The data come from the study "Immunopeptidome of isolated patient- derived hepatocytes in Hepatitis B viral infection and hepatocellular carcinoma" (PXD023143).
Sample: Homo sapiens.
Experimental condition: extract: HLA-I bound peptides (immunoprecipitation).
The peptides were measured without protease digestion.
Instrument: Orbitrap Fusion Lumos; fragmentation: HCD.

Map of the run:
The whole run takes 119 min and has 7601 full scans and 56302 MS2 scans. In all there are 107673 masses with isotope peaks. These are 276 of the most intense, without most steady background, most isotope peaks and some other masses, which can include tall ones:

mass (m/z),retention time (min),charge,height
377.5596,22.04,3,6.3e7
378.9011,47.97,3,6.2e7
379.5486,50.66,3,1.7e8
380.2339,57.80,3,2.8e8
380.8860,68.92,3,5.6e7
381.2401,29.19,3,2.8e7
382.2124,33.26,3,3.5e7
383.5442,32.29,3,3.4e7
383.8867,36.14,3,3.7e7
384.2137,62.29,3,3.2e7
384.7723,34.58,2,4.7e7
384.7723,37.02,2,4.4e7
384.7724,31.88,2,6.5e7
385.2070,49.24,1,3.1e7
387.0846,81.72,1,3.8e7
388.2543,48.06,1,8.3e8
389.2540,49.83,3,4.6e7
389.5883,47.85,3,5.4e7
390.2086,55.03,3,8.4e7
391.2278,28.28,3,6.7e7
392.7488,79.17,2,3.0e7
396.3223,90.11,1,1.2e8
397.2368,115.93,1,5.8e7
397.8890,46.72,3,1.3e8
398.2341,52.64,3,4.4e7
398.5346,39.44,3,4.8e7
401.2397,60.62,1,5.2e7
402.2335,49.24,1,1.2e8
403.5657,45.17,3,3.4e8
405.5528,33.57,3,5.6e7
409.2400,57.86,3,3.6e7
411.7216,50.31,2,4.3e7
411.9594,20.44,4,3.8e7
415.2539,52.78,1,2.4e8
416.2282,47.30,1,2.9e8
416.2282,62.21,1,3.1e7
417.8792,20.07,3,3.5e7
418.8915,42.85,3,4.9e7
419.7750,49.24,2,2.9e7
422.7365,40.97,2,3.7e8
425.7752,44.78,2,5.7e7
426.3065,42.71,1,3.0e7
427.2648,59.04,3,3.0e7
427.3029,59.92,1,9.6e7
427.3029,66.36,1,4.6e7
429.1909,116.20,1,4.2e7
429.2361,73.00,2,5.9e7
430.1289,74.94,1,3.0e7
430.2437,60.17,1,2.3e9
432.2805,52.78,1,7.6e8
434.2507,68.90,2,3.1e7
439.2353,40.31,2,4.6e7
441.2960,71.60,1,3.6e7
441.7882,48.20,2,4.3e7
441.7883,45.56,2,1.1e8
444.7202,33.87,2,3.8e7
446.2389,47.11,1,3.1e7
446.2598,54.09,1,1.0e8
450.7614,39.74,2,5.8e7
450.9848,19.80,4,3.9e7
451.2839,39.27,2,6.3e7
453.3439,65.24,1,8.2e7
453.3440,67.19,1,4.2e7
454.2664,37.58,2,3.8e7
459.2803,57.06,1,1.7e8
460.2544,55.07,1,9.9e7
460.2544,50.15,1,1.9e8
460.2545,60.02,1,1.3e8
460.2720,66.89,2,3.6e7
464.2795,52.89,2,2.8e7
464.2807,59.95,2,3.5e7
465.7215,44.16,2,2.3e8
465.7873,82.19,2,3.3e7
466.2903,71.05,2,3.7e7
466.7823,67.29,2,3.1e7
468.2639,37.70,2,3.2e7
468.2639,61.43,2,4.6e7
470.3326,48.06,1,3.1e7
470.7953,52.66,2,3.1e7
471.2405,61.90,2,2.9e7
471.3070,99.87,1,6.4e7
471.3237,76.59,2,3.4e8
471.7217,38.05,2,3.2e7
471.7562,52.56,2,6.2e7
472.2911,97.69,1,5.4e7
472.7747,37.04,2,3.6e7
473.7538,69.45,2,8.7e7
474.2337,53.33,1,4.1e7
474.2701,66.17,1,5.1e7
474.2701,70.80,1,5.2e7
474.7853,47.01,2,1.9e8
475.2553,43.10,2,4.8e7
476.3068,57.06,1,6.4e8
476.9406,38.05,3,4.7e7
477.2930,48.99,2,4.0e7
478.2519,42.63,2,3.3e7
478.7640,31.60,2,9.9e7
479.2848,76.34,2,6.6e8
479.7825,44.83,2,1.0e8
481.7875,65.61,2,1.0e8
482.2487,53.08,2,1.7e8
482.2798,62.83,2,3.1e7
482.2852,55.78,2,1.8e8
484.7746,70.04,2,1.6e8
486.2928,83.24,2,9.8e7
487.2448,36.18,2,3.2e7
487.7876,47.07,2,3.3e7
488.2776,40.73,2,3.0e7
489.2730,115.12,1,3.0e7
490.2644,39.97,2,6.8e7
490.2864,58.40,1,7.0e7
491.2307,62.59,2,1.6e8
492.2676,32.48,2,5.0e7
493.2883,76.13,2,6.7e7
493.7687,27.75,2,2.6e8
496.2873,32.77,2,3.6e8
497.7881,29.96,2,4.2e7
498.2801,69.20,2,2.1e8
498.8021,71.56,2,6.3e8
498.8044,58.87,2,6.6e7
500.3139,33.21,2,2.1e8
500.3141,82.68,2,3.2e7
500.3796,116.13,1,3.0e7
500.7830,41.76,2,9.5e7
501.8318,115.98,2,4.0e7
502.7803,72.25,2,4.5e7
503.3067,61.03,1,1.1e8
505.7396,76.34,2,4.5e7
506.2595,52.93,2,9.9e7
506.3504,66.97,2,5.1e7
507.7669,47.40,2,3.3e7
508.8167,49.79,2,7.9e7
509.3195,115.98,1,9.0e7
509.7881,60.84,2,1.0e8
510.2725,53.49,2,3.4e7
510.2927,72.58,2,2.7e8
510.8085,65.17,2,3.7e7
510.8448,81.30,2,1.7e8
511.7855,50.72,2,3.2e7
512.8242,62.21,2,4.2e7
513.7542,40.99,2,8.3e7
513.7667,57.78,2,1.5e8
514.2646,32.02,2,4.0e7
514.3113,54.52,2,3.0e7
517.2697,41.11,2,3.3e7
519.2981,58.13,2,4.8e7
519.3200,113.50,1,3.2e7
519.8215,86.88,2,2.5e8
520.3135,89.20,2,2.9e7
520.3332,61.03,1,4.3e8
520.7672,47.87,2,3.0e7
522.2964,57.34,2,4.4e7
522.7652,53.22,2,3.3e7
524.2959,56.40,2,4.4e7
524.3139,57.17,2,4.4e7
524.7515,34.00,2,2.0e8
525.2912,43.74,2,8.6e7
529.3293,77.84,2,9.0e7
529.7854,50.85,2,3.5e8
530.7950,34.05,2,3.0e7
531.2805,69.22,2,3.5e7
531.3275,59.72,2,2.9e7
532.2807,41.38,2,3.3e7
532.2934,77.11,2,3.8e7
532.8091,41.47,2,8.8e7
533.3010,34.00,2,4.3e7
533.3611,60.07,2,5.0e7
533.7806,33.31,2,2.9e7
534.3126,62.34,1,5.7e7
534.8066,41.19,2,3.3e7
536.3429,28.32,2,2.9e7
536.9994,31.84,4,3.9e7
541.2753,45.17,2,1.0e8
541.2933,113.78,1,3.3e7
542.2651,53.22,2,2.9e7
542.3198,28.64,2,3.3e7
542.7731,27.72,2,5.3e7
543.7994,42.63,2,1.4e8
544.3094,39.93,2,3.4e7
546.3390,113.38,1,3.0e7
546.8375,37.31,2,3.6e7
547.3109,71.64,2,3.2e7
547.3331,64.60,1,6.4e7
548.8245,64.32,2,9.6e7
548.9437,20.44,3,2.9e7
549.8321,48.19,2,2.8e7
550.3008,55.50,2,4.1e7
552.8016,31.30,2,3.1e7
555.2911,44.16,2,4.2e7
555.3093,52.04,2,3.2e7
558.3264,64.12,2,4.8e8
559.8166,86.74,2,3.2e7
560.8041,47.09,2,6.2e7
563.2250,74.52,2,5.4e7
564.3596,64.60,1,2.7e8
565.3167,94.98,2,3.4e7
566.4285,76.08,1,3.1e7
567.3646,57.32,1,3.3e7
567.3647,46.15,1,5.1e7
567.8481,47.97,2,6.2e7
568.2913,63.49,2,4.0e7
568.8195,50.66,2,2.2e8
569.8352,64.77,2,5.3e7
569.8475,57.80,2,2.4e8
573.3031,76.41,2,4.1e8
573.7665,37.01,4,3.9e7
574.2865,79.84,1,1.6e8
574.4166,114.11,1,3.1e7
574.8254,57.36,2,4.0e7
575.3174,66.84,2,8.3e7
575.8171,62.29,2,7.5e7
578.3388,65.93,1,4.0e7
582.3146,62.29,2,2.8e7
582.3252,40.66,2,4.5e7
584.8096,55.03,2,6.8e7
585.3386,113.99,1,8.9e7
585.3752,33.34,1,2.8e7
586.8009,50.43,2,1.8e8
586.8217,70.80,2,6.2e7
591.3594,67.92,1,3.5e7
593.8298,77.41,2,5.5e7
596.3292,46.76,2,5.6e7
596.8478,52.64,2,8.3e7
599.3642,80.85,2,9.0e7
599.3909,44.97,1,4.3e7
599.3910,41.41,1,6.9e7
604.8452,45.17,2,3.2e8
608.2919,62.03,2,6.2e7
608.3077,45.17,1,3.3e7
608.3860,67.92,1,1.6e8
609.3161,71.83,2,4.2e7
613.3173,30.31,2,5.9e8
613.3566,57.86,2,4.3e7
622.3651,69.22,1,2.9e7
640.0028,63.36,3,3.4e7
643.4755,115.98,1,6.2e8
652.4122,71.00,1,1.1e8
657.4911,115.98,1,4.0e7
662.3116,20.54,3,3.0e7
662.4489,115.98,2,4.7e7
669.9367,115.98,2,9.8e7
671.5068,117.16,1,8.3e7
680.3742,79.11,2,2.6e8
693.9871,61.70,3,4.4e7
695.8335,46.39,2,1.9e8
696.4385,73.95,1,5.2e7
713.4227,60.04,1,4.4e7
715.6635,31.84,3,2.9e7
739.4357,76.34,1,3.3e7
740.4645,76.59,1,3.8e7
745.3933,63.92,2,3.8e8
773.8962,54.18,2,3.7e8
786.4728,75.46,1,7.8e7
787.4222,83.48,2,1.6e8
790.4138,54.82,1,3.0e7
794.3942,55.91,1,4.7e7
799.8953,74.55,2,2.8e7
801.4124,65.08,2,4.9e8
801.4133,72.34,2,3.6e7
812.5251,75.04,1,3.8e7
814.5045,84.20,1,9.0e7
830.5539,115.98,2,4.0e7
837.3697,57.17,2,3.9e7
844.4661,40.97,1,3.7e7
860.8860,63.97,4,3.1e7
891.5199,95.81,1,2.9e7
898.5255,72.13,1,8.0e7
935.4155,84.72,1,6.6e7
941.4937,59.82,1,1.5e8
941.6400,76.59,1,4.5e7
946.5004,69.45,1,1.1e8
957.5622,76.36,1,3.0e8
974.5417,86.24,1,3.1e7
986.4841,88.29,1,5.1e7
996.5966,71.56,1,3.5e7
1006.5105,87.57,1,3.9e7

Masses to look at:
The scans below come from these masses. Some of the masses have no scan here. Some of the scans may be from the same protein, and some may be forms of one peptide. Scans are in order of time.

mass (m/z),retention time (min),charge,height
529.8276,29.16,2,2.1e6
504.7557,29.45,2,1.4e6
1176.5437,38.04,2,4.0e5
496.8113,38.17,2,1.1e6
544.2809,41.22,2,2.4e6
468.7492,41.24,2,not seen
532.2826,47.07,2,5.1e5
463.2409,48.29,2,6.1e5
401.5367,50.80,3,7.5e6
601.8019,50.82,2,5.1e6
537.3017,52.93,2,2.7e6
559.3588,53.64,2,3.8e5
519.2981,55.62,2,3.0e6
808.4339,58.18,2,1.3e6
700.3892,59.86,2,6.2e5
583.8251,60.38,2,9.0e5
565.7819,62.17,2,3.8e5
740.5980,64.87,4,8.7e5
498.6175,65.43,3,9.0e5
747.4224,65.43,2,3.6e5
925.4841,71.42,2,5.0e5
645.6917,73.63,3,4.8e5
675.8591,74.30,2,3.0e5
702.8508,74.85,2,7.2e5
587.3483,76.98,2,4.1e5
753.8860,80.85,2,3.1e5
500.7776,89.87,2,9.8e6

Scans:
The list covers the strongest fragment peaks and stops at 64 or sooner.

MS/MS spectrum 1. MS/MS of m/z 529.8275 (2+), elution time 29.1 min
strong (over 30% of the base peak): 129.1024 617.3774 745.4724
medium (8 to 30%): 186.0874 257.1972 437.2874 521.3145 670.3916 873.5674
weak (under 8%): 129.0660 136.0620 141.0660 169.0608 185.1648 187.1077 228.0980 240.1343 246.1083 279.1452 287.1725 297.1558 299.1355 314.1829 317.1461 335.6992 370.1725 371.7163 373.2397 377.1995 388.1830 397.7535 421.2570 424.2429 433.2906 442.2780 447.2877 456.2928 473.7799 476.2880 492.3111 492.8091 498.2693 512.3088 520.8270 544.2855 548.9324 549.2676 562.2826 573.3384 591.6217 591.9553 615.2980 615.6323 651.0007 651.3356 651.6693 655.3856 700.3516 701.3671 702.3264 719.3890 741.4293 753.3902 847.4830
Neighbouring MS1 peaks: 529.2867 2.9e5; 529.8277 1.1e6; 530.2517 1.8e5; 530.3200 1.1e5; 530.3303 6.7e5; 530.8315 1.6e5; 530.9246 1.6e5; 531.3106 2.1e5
Marked peaks: 421.2570 y3; 617.3774 y5; 745.4724 y6; 373.2397 y6 2+; 873.5674 y7; 437.2874 y7 2+; 186.0874 b2; 314.1829 b3; 442.2780 b4; 397.7535 b7 2+; 447.2877 b8 2+; 169.0608 b2-NH3; 297.1558 b3-NH3; 520.8270 prec-H2O 2+; 521.3145 prec-NH3 2+; 257.1972 internal KK
Proposed sequence: GQKKPVRVF (99%)
Protein: SWI/SNF-related matrix-associated actin-dependent regulator of chromatin subfamily A member 1 (SMARCA1, P28370)

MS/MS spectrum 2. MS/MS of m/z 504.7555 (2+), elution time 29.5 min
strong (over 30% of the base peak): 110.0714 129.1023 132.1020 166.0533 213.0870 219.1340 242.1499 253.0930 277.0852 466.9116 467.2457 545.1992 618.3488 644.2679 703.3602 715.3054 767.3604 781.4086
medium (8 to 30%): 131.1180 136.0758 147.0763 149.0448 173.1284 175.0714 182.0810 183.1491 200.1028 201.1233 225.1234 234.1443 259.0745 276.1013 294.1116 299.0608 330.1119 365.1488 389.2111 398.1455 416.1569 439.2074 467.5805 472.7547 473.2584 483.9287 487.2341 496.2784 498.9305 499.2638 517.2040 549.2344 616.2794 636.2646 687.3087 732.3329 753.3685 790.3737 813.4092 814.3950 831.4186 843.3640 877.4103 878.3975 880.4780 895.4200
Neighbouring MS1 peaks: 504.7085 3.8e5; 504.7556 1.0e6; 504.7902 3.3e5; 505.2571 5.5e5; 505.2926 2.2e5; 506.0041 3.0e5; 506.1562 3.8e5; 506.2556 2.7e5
Marked peaks: 132.1020 y1; 219.1340 y2; 767.3604 y7; 895.4200 y8; 242.1499 b2; 790.3737 b7; 877.4103 b8; 439.2074 b8 2+; 201.1233 y2-H2O; 703.3602 y7-CH4SO; 831.4186 y8-CH4SO; 878.3975 y8-NH3; 225.1234 b2-NH3; 813.4092 b8-CH4SO; 472.7547 prec-CH4SO 2+; 473.2584 prec-CH4SO 2+ M+1
Proposed sequence: LQKM[Oxidation]GESSL (99%)
Protein: SWI/SNF-related matrix-associated actin-dependent regulator of chromatin subfamily A member 1 (SMARCA1, P28370)

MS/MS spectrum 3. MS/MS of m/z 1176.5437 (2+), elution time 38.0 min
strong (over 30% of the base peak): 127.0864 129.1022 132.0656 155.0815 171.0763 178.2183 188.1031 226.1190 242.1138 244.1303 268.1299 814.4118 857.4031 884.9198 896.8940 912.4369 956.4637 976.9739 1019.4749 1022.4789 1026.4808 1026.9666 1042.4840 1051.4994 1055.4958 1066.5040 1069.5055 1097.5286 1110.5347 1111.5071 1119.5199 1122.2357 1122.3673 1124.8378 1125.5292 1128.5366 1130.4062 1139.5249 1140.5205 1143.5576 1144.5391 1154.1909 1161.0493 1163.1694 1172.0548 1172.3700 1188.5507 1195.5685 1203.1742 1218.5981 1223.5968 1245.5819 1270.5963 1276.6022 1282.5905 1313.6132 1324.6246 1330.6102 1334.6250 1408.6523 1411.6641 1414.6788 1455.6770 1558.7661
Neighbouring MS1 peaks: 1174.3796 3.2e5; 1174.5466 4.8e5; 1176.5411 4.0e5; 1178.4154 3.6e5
Marked peaks: -
Proposed sequence: unknown

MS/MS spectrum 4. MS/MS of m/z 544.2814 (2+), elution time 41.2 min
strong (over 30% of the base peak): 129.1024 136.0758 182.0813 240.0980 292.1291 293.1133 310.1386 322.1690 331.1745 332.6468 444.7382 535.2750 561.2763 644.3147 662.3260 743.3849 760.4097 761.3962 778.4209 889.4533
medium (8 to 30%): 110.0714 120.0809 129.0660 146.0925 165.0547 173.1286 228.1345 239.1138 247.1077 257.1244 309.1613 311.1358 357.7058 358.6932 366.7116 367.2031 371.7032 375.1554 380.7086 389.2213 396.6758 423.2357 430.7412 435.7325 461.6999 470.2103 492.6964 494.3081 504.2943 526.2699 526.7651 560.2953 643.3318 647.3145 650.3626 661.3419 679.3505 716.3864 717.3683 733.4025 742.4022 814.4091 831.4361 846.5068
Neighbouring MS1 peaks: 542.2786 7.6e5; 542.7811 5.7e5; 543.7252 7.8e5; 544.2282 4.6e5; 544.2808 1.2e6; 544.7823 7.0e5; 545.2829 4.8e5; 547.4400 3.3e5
Marked peaks: 182.0813 y1; 310.1386 y2; 647.3145 y5; 831.4361 y7; 257.1244 b2; 679.3505 b6; 778.4209 b7; 292.1291 y2-H2O; 293.1133 y2-NH3; 814.4091 y7-NH3; 239.1138 b2-H2O; 240.0980 b2-NH3; 311.1358 b3-NH3; 423.2357 b4-H2O; 560.2953 b5-H2O; 561.2763 b5-NH3; 661.3419 b6-H2O; 662.3260 b6-NH3; 331.1745 b6-H2O 2+; 761.3962 b7-NH3; 889.4533 b8-NH3; 444.7382 b8-H2O 2+; 535.2750 prec-H2O 2+; 228.1345 internal VQ; 110.0714 H immonium; 136.0758 Y immonium
Proposed sequence: QQALHTVQY (99%)
Protein: Nucleoporin NUP188 (NUP188, Q5SRE5)

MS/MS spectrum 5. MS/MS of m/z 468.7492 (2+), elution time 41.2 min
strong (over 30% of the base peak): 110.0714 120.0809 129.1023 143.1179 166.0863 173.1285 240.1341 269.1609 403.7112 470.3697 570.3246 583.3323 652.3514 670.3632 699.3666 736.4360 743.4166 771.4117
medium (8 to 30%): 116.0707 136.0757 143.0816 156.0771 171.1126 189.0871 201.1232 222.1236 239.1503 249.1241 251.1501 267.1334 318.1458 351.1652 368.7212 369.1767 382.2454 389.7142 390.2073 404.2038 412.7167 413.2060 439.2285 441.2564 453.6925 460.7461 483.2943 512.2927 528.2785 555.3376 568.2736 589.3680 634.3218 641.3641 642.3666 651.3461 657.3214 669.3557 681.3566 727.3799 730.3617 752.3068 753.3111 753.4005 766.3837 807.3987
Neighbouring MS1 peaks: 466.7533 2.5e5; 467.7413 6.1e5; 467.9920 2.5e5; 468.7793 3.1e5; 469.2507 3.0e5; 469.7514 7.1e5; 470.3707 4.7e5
Marked peaks: 166.0863 y1; 267.1334 y2; 766.3837 y7; 171.1126 b2; 441.2564 b4; 512.2927 b5; 583.3323 b6; 670.3632 b7; 771.4117 b8; 249.1241 y2-H2O; 753.4005 b8-H2O; 143.1179 a2; 555.3376 a6; 642.3666 a7; 743.4166 a8; 120.0809 F immonium
Proposed sequence: GLNRAASTF (99%)
Protein: Solute carrier family 22 member 7 (SLC22A7, Q9Y694)

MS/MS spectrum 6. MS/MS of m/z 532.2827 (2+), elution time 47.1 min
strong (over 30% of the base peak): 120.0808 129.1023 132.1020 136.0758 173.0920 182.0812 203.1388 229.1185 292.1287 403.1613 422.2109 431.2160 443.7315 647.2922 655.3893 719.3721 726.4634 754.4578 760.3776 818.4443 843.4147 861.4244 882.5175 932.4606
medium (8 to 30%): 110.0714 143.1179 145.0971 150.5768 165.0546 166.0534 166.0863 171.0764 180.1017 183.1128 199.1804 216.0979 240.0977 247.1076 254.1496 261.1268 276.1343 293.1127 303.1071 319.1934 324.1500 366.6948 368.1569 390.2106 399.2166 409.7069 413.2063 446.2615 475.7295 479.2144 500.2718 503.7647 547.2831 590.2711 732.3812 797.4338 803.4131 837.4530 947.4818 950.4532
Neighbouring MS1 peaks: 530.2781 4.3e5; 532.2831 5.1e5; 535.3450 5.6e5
Marked peaks: 132.1020 y1; 203.1388 y2; 590.2711 b5; 647.2922 b6; 324.1500 b6 2+; 760.3776 b7; 861.4244 b8; 431.2160 b8 2+; 932.4606 b9; 843.4147 b8-H2O; 422.2109 b8-H2O 2+; 732.3812 a7
Proposed sequence: RQTGM[Oxidation]GLTAL (99%)
Protein: Solute carrier family 22 member 7 (SLC22A7, Q9Y694)

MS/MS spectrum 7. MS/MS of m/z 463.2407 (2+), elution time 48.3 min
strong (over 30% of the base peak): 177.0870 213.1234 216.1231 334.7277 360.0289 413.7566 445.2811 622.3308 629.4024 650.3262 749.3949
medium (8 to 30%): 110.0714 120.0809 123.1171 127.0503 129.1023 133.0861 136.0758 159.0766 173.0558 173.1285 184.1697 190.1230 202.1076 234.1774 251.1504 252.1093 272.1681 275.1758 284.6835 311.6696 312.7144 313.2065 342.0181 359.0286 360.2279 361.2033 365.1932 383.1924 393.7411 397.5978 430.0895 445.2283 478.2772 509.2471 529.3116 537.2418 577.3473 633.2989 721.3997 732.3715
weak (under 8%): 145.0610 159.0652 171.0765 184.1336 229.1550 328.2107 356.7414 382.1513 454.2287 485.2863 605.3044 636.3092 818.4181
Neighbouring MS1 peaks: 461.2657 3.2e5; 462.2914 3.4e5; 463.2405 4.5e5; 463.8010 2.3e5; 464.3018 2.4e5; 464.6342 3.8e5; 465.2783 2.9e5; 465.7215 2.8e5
Marked peaks: 177.0870 y2; 173.0558 b2; 537.2418 b5; 650.3262 b6; 749.3949 b7; 159.0766 y2-H2O; 622.3308 y6-H2O; 311.6696 y6-H2O 2+; 633.2989 b6-NH3; 732.3715 b7-NH3; 818.4181 b8-H2O; 145.0610 a2; 509.2471 a5; 721.3997 a7; 365.1932 internal LNH; 478.2772 internal LNHL; 110.0714 H immonium
Proposed sequence: GDLNHLVSA (98%)
Protein: Tubulin beta chain (TUBB, P07437) (or a close relative)

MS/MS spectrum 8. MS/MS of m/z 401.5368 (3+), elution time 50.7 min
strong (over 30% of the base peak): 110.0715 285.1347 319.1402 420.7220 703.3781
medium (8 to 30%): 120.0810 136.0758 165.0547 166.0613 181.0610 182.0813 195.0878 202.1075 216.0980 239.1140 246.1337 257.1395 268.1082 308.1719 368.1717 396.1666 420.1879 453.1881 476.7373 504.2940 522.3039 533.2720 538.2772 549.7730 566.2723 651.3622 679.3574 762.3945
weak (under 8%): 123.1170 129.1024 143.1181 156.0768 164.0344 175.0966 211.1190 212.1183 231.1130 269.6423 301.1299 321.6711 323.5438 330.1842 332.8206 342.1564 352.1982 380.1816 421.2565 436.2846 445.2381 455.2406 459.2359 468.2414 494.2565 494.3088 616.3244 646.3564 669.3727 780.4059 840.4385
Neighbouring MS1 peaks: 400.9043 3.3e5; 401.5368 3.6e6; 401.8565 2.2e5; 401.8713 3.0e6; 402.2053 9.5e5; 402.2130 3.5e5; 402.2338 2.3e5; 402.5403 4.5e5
Marked peaks: 182.0813 y1; 319.1402 y2; 420.1879 y3; 533.2720 y4; 646.3564 y5; 703.3781 y6; 840.4385 y7; 420.7220 y7 2+; 494.2565 y8 2+; 216.0980 b2; 301.1299 y2-H2O; 549.7730 y9-NH3 2+; 195.0878 internal HG; 211.1190 internal TH-CO; 239.1140 internal TH; 257.1395 internal FH-CO; 285.1347 internal FH; 308.1719 internal HGL; 342.1564 internal FHG; 352.1982 internal ITH; 421.2565 internal HGLI; 455.2406 internal FHGL; 110.0715 H immonium; 120.0810 F immonium; 136.0758 Y immonium
Proposed sequence: SQFHGLITHY (99%)
Protein: Kinesin-associated protein 3 (KIFAP3, Q92845)

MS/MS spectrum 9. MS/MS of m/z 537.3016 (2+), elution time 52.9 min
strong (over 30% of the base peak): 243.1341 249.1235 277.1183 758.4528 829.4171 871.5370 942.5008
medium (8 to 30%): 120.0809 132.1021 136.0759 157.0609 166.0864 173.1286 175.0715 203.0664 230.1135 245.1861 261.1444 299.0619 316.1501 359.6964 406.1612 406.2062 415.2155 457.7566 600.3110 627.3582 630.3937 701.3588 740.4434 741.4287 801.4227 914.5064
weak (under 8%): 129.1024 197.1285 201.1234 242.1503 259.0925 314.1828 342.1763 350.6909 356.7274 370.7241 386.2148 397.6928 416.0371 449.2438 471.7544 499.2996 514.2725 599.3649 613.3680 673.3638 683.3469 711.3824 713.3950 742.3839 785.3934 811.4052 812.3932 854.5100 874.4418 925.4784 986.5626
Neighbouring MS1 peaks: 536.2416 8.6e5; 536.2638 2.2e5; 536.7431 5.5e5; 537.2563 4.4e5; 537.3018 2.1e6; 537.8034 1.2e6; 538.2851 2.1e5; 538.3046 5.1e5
Marked peaks: 132.1021 y1; 245.1861 y2; 630.3937 y5; 758.4528 y6; 871.5370 y7; 986.5626 y8; 203.0664 b2; 316.1501 b3; 600.3110 b5; 701.3588 b6; 829.4171 b7; 415.2155 b7 2+; 942.5008 b8; 471.7544 b8 2+; 613.3680 y5-NH3; 740.4434 y6-H2O; 741.4287 y6-NH3; 370.7241 y6-H2O 2+; 854.5100 y7-NH3; 683.3469 b6-H2O; 342.1763 b6-H2O 2+; 811.4052 b7-H2O; 812.3932 b7-NH3; 406.2062 b7-H2O 2+; 925.4784 b8-NH3; 175.0715 a2; 673.3638 a6; 801.4227 a7; 914.5064 a8; 230.1135 internal TQ; 242.1503 internal LQ; 386.2148 internal QRT; 499.2996 internal LQRT; 514.2725 internal QRTQ
Proposed sequence: SDLQRTQLL (99%)
Protein: Polycomb group protein ASXL1 (ASXL1, Q8IXJ9)

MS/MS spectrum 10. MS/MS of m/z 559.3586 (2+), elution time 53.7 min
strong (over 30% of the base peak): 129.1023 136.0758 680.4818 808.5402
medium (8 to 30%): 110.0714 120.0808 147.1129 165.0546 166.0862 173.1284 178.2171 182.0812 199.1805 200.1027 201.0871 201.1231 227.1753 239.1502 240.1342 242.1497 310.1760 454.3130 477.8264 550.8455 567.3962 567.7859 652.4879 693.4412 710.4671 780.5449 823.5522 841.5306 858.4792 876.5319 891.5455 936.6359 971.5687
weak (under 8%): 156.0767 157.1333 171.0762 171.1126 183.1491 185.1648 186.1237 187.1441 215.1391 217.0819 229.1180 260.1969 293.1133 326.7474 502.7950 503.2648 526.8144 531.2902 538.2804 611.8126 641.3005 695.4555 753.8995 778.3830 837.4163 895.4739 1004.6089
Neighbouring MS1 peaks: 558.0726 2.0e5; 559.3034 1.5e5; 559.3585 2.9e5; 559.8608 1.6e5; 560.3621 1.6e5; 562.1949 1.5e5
Marked peaks: 182.0812 y1; 310.1760 y2; 891.5455 y7; 227.1753 b2; 454.3130 b4; 567.3962 b5; 680.4818 b6; 808.5402 b7; 936.6359 b8; 199.1805 a2; 652.4879 a6; 780.5449 a7; 550.8455 prec-NH3 2+; 136.0758 Y immonium
Proposed sequence: LLARLIQKY (99%)
Protein: Sterol 26-hydroxylase, mitochondrial (CYP27A1, Q02318)

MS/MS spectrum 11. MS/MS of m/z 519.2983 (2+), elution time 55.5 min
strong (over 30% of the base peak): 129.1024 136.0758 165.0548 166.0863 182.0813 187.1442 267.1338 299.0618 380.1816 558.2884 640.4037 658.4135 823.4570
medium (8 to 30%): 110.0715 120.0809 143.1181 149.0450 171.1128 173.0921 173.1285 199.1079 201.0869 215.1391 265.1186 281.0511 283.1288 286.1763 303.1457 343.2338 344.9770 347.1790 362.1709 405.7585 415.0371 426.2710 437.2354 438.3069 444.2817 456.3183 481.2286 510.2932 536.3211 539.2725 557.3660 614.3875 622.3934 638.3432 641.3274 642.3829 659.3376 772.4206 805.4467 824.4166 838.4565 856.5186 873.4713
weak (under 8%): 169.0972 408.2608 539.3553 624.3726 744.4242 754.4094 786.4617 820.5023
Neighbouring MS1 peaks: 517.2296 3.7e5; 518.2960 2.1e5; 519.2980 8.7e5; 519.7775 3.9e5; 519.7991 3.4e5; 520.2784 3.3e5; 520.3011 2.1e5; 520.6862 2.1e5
Marked peaks: 182.0813 y1; 283.1288 y2; 380.1816 y3; 481.2286 y4; 823.4570 y7; 215.1391 b2; 343.2338 b3; 456.3183 b4; 557.3660 b5; 658.4135 b6; 856.5186 b8; 265.1186 y2-H2O; 362.1709 y3-H2O; 805.4467 y7-H2O; 438.3069 b4-H2O; 539.3553 b5-H2O; 640.4037 b6-H2O; 187.1442 a2; 510.2932 prec-H2O 2+; 171.1128 internal TP-CO; 199.1079 internal TP; 444.2817 internal KLTT; 136.0758 Y immonium
Proposed sequence: TLKLTTPTY (99%)
Protein: Tubulin beta chain (TUBB, P07437) (or a close relative)

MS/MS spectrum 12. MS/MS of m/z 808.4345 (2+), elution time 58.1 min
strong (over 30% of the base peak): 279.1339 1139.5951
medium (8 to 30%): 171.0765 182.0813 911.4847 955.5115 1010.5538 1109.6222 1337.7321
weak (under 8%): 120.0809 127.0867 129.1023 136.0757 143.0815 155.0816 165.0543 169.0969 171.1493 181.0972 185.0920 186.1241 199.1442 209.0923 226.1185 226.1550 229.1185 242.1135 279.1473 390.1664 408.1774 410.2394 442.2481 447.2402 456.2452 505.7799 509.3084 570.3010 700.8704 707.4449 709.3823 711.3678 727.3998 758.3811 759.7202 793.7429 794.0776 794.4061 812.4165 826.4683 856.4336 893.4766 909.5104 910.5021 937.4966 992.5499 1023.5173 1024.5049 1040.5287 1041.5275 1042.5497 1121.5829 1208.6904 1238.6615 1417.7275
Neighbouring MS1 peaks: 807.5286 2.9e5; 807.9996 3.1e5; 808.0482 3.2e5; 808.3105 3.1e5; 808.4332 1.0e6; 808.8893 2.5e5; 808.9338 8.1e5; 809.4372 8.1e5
Marked peaks: 182.0813 y1; 279.1339 y2; 408.1774 y3; 1417.7275 y13; 199.1442 b2; 707.4449 b7; 909.5104 b9; 1010.5538 b10; 505.7799 b10 2+; 1109.6222 b11; 1208.6904 b12; 1337.7321 b13; 390.1664 y3-H2O; 992.5499 b10-H2O; 709.3823 b14-NH3 2+; 171.1493 a2; 185.0920 internal PS; 226.1550 internal PK; 229.1185 internal VE; 410.2394 internal PSPK; 509.3084 internal PSPKV; 136.0757 Y immonium
Proposed sequence: VVPSPKVSDTVVEPY (99%)
Protein: Tubulin beta chain (TUBB, P07437) (or a close relative)

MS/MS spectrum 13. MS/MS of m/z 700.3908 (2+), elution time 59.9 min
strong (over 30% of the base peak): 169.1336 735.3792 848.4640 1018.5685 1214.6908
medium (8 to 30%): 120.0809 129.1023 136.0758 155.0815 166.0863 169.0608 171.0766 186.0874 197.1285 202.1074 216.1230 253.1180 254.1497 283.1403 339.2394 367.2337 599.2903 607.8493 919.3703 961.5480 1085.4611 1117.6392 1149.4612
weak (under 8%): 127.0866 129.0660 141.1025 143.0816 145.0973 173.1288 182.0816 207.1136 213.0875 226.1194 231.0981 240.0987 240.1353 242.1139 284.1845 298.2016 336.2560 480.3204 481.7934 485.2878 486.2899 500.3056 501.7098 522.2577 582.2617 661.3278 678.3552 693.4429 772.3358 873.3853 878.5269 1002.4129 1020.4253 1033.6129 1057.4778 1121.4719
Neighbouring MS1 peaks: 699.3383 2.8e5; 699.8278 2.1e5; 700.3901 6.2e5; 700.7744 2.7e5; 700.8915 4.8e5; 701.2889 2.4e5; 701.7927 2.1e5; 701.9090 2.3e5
Marked peaks: 182.0816 y1; 253.1180 y2; 522.2577 y5; 678.3552 y6; 735.3792 y7; 848.4640 y8; 961.5480 y9; 1018.5685 y10; 1117.6392 y11; 1214.6908 y12; 607.8493 y12 2+; 186.0874 b2; 283.1403 b3; 878.5269 b9; 661.3278 y6-NH3; 169.0608 b2-NH3; 169.1336 internal PV-CO; 197.1285 internal PV; 226.1194 internal QP; 254.1497 internal PVG; 367.2337 internal PVGI; 480.3204 internal PVGIL; 136.0758 Y immonium
Proposed sequence: GQPVGILGRPATAY (99%)
Protein: Kinesin-associated protein 3 (KIFAP3, Q92845)

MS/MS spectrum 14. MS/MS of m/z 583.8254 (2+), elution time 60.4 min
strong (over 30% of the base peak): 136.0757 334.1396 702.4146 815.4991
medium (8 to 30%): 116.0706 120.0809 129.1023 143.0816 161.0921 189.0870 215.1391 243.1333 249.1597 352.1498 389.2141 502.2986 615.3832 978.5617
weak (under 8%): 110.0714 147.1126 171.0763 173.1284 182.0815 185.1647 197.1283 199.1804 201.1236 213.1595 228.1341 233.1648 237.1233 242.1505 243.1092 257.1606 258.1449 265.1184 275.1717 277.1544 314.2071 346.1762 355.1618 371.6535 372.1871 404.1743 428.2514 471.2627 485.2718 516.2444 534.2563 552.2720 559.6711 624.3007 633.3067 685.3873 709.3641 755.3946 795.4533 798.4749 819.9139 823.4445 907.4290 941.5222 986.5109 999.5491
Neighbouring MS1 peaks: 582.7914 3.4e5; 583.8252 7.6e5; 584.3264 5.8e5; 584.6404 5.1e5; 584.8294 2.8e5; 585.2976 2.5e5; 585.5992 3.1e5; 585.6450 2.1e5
Marked peaks: 147.1126 y1; 275.1717 y2; 389.2141 y3; 502.2986 y4; 615.3832 y5; 702.4146 y6; 815.4991 y7; 978.5617 y8; 189.0870 b2; 352.1498 b3; 552.2720 b5; 129.1023 y1-H2O; 257.1606 y2-H2O; 258.1449 y2-NH3; 372.1871 y3-NH3; 485.2718 y4-NH3; 685.3873 y6-NH3; 798.4749 y7-NH3; 171.0763 b2-H2O; 334.1396 b3-H2O; 534.2563 b5-H2O; 161.0921 a2; 173.1284 internal IS-CO; 201.1236 internal IS; 228.1341 internal LN; 237.1233 internal TY-CO; 243.1092 internal NQ; 249.1597 internal YI-CO; 265.1184 internal TY; 277.1544 internal YI; 314.2071 internal ISI; 428.2514 internal SILN; 136.0757 Y immonium
Proposed sequence: STYISILNQK (99%)
Protein: DmX-like protein 2 (DMXL2, Q8TDJ6)

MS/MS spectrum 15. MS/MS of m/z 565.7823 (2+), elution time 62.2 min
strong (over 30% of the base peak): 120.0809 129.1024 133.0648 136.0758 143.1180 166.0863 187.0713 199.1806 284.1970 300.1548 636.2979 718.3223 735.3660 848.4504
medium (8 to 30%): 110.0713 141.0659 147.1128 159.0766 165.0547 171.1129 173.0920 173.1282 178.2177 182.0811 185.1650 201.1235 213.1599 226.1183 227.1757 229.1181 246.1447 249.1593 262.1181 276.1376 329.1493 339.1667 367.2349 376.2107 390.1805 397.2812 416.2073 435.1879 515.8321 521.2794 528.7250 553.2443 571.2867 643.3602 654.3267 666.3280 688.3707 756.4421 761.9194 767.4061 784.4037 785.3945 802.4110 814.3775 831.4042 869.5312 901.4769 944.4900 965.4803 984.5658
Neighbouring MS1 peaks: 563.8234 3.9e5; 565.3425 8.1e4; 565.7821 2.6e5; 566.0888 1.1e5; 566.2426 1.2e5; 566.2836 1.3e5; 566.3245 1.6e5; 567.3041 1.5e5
Marked peaks: 166.0863 y1; 329.1493 y2; 571.2867 y4; 718.3223 y5; 831.4042 y6; 416.2073 y6 2+; 944.4900 y7; 187.0713 b2; 300.1548 b3; 688.3707 b6; 802.4110 b7; 965.4803 b8; 654.3267 y5-CH4SO; 767.4061 y6-CH4SO; 814.3775 y6-NH3; 784.4037 b7-H2O; 901.4769 b8-CH4SO; 159.0766 a2; 390.1805 internal M[Oxidation]KN; 553.2443 internal M[Oxidation]KNY; 120.0809 F immonium; 136.0758 Y immonium
Proposed sequence: ADLIM[Oxidation]KNYF (99%)
Protein: S1 RNA-binding domain-containing protein 1 (SRBD1, Q8N5C6)

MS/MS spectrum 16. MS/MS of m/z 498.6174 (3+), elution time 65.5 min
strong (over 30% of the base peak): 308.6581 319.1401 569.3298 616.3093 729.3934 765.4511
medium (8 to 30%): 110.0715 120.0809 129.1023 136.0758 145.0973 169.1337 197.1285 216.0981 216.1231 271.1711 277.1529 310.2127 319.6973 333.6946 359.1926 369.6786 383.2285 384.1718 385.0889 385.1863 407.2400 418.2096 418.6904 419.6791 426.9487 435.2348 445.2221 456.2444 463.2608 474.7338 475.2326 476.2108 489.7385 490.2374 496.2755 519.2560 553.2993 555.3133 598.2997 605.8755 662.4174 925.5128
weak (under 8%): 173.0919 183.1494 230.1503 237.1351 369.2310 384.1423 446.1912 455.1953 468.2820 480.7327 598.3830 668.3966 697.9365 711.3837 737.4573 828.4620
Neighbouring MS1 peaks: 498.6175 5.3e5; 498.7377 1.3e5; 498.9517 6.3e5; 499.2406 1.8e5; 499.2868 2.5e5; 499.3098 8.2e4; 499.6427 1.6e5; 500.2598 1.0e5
Marked peaks: 319.1401 y2; 418.2096 y3; 519.2560 y4; 616.3093 y5; 308.6581 y5 2+; 729.3934 y6; 828.4620 y7; 925.5128 y8; 463.2608 y8 2+; 230.1503 b2; 359.1926 b3; 456.2444 b4; 569.3298 b5; 333.6946 b6 2+; 765.4511 b7; 383.2285 b7 2+; 598.2997 y5-H2O; 711.3837 y6-H2O; 737.4573 a7; 169.1337 internal PV-CO; 197.1285 internal PV; 237.1351 internal VH; 310.2127 internal IPV; 435.2348 internal PTVH; 468.2820 internal KEPI; 110.0715 H immonium; 136.0758 Y immonium
Proposed sequence: TKEPIPVLPTVHY (99%)
Protein: Succinate dehydrogenase [ubiquinone] flavoprotein subunit, mitochondrial (SDHA, P31040)

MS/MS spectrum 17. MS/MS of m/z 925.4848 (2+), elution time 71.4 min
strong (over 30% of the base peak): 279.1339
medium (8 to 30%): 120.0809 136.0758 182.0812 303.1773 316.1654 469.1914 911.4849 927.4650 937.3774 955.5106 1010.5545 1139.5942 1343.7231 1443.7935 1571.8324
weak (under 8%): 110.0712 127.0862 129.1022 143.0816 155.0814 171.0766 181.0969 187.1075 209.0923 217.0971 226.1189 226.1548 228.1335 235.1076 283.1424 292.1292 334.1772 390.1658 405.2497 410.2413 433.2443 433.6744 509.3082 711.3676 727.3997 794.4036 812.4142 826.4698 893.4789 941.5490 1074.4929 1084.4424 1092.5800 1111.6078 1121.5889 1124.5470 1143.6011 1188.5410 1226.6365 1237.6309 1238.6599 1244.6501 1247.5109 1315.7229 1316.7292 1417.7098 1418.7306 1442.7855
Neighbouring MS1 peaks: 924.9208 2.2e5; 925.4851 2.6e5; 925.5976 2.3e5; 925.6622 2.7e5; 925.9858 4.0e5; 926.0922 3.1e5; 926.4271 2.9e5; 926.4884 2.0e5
Compared with scan 12, this peptide measures about 234.10 Da heavier. Recurring here: that scan's y1, y2 and y13. Shifted by that mass: scan 12's b2 to 433.2443 (b4 here), b7 to 941.5490 (b9 here), b9 to 1143.6011 (b11 here), b10 to 1244.6501 (b12 here), b11 to 1343.7231 (b13 here).
Marked peaks: 182.0812 y1; 279.1339 y2; 1417.7098 y13; 235.1076 b2; 334.1772 b3; 433.2443 b4; 941.5490 b9; 1143.6011 b11; 1244.6501 b12; 1343.7231 b13; 1442.7855 b14; 1571.8324 b15; 390.1658 y3-H2O; 217.0971 b2-H2O; 316.1654 b3-H2O; 1226.6365 b12-H2O; 405.2497 a4; 1315.7229 a13; 187.1075 internal SV; 226.1548 internal PK; 410.2413 internal PSPK; 509.3082 internal PSPKV; 120.0809 F immonium; 136.0758 Y immonium; 1316.7292 a13 M+1; 1443.7935 b14 M+1
Proposed sequence: FSVVPSPKVSDTVVEPY (99%)
Protein: Tubulin beta chain (TUBB, P07437) (or a close relative)

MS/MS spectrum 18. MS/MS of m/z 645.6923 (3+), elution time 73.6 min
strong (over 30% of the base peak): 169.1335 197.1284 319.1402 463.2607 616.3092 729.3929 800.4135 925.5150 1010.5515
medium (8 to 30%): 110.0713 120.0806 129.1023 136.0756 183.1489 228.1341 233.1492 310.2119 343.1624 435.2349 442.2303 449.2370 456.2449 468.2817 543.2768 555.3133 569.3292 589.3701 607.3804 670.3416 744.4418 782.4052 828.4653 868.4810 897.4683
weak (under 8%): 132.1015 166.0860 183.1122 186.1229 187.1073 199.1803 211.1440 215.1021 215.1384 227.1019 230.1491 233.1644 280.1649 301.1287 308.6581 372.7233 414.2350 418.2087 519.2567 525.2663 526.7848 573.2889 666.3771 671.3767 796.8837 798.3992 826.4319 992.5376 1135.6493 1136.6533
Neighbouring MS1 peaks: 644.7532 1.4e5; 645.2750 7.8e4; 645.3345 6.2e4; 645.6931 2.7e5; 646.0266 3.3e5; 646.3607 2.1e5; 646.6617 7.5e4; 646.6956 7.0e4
Relative to scan 16, this peptide measures about 441.22 Da heavier. Shared peaks include that scan's y3, y4, y5, y5 2+, y6, y7, y8 and y8 2+. Shifted by that mass: scan 16's b2 to 671.3767 (b7 here), b3 to 800.4135 (b8 here), b4 to 897.4683 (b9 here), b5 to 1010.5515 (b10 here).
Marked peaks: 319.1402 y2; 418.2087 y3; 519.2567 y4; 616.3092 y5; 308.6581 y5 2+; 729.3929 y6; 828.4653 y7; 925.5150 y8; 463.2607 y8 2+; 1135.6493 y10; 228.1341 b3; 343.1624 b4; 442.2303 b5; 543.2768 b6; 671.3767 b7; 800.4135 b8; 897.4683 b9; 449.2370 b9 2+; 1010.5515 b10; 301.1287 y2-H2O; 525.2663 b6-H2O; 782.4052 b8-H2O; 992.5376 b10-H2O; 414.2350 a5; 169.1335 internal PV-CO; 183.1489 internal PI-CO; 187.1073 internal VD-CO; 197.1284 internal PV; 211.1440 internal PI; 215.1021 internal VD; 227.1019 internal EP; 230.1491 internal TK; 310.2119 internal IPV; 435.2349 internal PTVH; 456.2449 internal TKEP; 468.2817 internal KEPI; 607.3804 internal PVLPTV; 110.0713 H immonium; 136.0756 Y immonium
Proposed sequence: AGVDVTKEPIPVLPTVHY (99%)
Protein: Succinate dehydrogenase [ubiquinone] flavoprotein subunit, mitochondrial (SDHA, P31040)

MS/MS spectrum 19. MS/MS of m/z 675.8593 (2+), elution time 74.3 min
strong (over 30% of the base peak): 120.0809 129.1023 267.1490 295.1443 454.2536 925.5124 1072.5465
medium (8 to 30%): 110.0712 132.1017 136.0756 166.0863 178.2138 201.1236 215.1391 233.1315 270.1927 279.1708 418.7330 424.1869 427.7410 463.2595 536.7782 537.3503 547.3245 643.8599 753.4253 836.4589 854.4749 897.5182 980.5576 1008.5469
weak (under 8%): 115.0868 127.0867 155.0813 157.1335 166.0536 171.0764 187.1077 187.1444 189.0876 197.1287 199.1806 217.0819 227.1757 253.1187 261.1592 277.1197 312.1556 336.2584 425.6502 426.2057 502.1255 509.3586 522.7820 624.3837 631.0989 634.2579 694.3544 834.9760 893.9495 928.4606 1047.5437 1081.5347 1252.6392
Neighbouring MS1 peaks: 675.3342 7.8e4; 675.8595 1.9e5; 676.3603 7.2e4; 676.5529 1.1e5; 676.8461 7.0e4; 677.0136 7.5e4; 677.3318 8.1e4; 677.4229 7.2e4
Marked peaks: 166.0863 y1; 279.1708 y2; 426.2057 y3; 1081.5347 y10; 270.1927 b2; 537.3503 b5; 624.3837 b6; 753.4253 b7; 854.4749 b8; 427.7410 b8 2+; 925.5124 b9; 463.2595 b9 2+; 1072.5465 b10; 536.7782 b10 2+; 261.1592 y2-H2O; 836.4589 b8-H2O; 418.7330 b8-H2O 2+; 454.2536 b9-H2O 2+; 1008.5469 b10-CH4SO; 509.3586 a5; 897.5182 a9; 643.8599 prec-CH4SO 2+; 127.0867 internal PG-CO; 155.0813 internal PG; 189.0876 internal SE-CO; 201.1236 internal IS; 217.0819 internal SE; 120.0809 F immonium
Proposed sequence: RLPGISETAM[Oxidation]IF (99%)
Protein: Succinate dehydrogenase [ubiquinone] flavoprotein subunit, mitochondrial (SDHA, P31040)

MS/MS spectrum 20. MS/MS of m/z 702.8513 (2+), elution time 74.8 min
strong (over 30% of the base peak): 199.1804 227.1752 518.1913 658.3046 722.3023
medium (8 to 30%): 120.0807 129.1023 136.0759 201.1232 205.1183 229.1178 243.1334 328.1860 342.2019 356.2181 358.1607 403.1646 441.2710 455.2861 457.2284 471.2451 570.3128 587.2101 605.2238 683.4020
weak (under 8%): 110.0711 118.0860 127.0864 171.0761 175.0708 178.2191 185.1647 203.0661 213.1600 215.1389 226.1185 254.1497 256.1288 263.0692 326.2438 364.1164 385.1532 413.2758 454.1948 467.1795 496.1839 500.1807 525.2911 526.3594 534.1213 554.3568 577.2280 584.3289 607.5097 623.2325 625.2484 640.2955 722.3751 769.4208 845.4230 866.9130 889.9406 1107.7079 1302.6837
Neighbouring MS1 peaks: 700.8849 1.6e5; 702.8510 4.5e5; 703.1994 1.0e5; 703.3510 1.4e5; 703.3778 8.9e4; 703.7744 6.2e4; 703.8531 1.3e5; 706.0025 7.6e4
Marked peaks: 118.0860 y1; 205.1183 y2; 467.1795 y4; 625.2484 y6; 722.3023 y7; 227.1752 b2; 326.2438 b3; 441.2710 b4; 554.3568 b5; 683.4020 b6; 658.3046 y7-CH4SO; 199.1804 a2; 413.2758 a4; 526.3594 a5; 256.1288 internal PGT; 328.1860 internal LVD; 358.1607 internal DLE; 364.1164 internal TM[Oxidation]D; 403.1646 internal PGTM[Oxidation]; 457.2284 internal VDLE; 518.1913 internal PGTM[Oxidation]D; 605.2238 internal PGTM[Oxidation]DS
Proposed sequence: ILVDLEPGTM[Oxidation]DSV (99%)
Protein: Tubulin beta chain (TUBB, P07437) (or a close relative)

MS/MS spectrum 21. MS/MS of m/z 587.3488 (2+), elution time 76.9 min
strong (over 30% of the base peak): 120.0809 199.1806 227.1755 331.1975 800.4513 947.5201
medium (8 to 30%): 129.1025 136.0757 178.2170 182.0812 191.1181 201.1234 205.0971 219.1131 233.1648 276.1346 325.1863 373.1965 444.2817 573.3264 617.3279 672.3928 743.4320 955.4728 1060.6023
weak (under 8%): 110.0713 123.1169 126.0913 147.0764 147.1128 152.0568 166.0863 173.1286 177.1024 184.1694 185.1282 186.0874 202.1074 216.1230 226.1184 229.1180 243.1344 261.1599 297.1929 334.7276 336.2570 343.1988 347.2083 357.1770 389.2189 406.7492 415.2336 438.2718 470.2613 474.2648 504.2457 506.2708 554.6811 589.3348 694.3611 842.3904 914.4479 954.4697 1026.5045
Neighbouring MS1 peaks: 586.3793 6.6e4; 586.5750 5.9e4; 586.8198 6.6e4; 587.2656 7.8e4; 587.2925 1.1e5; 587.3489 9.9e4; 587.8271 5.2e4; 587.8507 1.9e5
Marked peaks: 147.1128 y1; 331.1975 y3; 444.2817 y4; 573.3264 y5; 672.3928 y6; 743.4320 y7; 800.4513 y8; 947.5201 y9; 474.2648 y9 2+; 1060.6023 y10; 227.1755 b2; 129.1025 y1-H2O; 199.1806 a2; 177.1024 internal FG-CO; 201.1234 internal VE-CO; 205.0971 internal FG; 229.1180 internal VE; 233.1648 internal LF-CO; 243.1344 internal EL; 261.1599 internal LF; 276.1346 internal FGA; 357.1770 internal GAVE; 389.2189 internal LFGA; 120.0809 F immonium
Proposed sequence: LLFGAVELPSK (99%)
Protein: Solute carrier family 22 member 7 (SLC22A7, Q9Y694)

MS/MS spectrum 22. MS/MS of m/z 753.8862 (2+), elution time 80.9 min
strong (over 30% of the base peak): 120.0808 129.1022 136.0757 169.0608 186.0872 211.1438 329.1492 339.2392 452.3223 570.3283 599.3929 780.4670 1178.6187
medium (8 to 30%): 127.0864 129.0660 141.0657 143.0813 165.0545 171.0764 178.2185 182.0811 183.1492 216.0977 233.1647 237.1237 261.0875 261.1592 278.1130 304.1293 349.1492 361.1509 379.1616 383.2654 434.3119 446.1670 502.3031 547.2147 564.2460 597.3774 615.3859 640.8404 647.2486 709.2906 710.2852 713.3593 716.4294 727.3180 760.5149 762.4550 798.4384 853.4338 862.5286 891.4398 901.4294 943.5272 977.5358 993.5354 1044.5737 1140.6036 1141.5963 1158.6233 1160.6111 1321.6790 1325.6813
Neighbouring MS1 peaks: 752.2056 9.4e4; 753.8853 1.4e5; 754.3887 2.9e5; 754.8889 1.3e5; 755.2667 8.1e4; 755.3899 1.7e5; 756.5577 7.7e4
Marked peaks: 182.0811 y1; 329.1492 y2; 570.3283 y4; 780.4670 y6; 943.5272 y7; 1044.5737 y8; 1158.6233 y9; 1321.6790 y10; 186.0872 b2; 349.1492 b3; 564.2460 b5; 1178.6187 b10; 1325.6813 b11; 1140.6036 y9-H2O; 1141.5963 y9-NH3; 169.0608 b2-NH3; 446.1670 b4-NH3; 547.2147 b5-NH3; 709.2906 b6-H2O; 710.2852 b6-NH3; 1160.6111 b10-H2O; 183.1492 internal PI-CO; 211.1438 internal PI; 216.0977 internal NT; 233.1647 internal LF-CO; 261.1592 internal LF; 278.1130 internal YN; 339.2392 internal PIK; 361.1509 internal YNT-H2O; 379.1616 internal YNT; 452.3223 internal PIKL; 502.3031 internal YPIK; 599.3929 internal PIKLF; 120.0808 F immonium; 136.0757 Y immonium
Proposed sequence: GQYNTYPIKLFY (99%)
Protein: Protein transport protein Sec61 subunit alpha isoform 1 (SEC61A1, P61619)

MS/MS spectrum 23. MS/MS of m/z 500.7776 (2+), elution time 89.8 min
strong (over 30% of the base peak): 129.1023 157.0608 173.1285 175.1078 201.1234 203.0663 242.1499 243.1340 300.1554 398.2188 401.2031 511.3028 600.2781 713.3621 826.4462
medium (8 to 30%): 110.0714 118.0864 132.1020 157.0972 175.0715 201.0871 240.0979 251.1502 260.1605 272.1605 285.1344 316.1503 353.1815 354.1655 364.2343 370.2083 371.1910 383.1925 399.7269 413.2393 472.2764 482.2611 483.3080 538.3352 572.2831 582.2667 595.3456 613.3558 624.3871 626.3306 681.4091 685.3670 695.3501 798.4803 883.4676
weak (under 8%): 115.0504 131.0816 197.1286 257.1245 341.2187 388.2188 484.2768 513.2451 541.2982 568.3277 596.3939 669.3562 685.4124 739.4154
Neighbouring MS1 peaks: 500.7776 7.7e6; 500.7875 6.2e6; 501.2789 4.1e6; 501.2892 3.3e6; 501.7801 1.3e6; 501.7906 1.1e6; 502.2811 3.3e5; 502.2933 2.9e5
Marked peaks: 118.0864 y1; 175.1078 y2; 538.3352 y5; 798.4803 y7; 203.0663 b2; 316.1503 b3; 600.2781 b5; 713.3621 b6; 826.4462 b7; 883.4676 b8; 157.0972 y2-H2O; 582.2667 b5-H2O; 695.3501 b6-H2O; 175.0715 a2; 572.2831 a5; 685.3670 a6; 364.2343 internal HLI; 398.2188 internal LFH; 511.3028 internal LFHL; 513.2451 internal DLFH; 110.0714 H immonium
Proposed sequence: SDLFHLIGV (99%)
Protein: Probable E3 ubiquitin-protein ligase HERC4 (HERC4, Q5GLZ8)

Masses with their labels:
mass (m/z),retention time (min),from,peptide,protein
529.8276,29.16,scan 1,GQKKPVRVF,SMARCA1
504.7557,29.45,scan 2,LQKM[Oxidation]GESSL,SMARCA1
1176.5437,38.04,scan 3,not assigned,-
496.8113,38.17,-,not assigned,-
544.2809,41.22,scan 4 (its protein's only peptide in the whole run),QQALHTVQY,NUP188 (rests on one peptide)
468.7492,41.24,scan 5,GLNRAASTF,SLC22A7
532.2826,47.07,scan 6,RQTGM[Oxidation]GLTAL,SLC22A7
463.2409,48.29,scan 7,GDLNHLVSA,TUBB (or a close relative)
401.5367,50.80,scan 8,SQFHGLITHY,KIFAP3
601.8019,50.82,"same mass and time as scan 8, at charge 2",SQFHGLITHY,KIFAP3
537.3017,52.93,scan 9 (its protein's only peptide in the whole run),SDLQRTQLL,ASXL1 (rests on one peptide)
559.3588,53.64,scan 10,LLARLIQKY,CYP27A1
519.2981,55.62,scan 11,TLKLTTPTY,TUBB (or a close relative)
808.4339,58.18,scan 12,VVPSPKVSDTVVEPY,TUBB (or a close relative)
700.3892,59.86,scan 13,GQPVGILGRPATAY,KIFAP3
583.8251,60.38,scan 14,STYISILNQK,DMXL2
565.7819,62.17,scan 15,ADLIM[Oxidation]KNYF,SRBD1
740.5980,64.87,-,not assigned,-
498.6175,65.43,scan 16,TKEPIPVLPTVHY,SDHA
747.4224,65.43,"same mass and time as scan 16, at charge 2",TKEPIPVLPTVHY,SDHA
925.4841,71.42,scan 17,FSVVPSPKVSDTVVEPY,TUBB (or a close relative)
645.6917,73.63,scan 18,AGVDVTKEPIPVLPTVHY,SDHA
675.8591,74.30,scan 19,RLPGISETAM[Oxidation]IF,SDHA
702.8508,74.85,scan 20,ILVDLEPGTM[Oxidation]DSV,TUBB (or a close relative)
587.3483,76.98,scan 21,LLFGAVELPSK,SLC22A7
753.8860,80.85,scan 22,GQYNTYPIKLFY,SEC61A1
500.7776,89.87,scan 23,SDLFHLIGV,HERC4

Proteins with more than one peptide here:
- Scans 1 and 2: 2 peptides of SWI/SNF-related matrix-associated actin-dependent regulator of chromatin subfamily A member 1 (SMARCA1, P28370). These scans cover residues 600-608 and 695-703 of its 1042 residues.
- Scans 5, 6 and 21: 3 peptides of Solute carrier family 22 member 7 (SLC22A7, Q9Y694). These scans cover residues 142-150, 380-390 and 462-471 of its 548 residues.
- Scans 7, 11, 12, 17 and 20: 5 peptides of Tubulin beta chain (TUBB, P07437). These scans cover residues 64-76, 167-183 and 214-231 of its 444 residues. Each could also come from a close relative.
- Scans 8 and 13: 2 peptides of Kinesin-associated protein 3 (KIFAP3, Q92845). These scans cover residues 208-217 and 765-778 of its 792 residues.
- Scans 16, 18 and 19: 3 peptides of Succinate dehydrogenase [ubiquinone] flavoprotein subunit, mitochondrial (SDHA, P31040). These scans cover residues 379-408 of its 664 residues.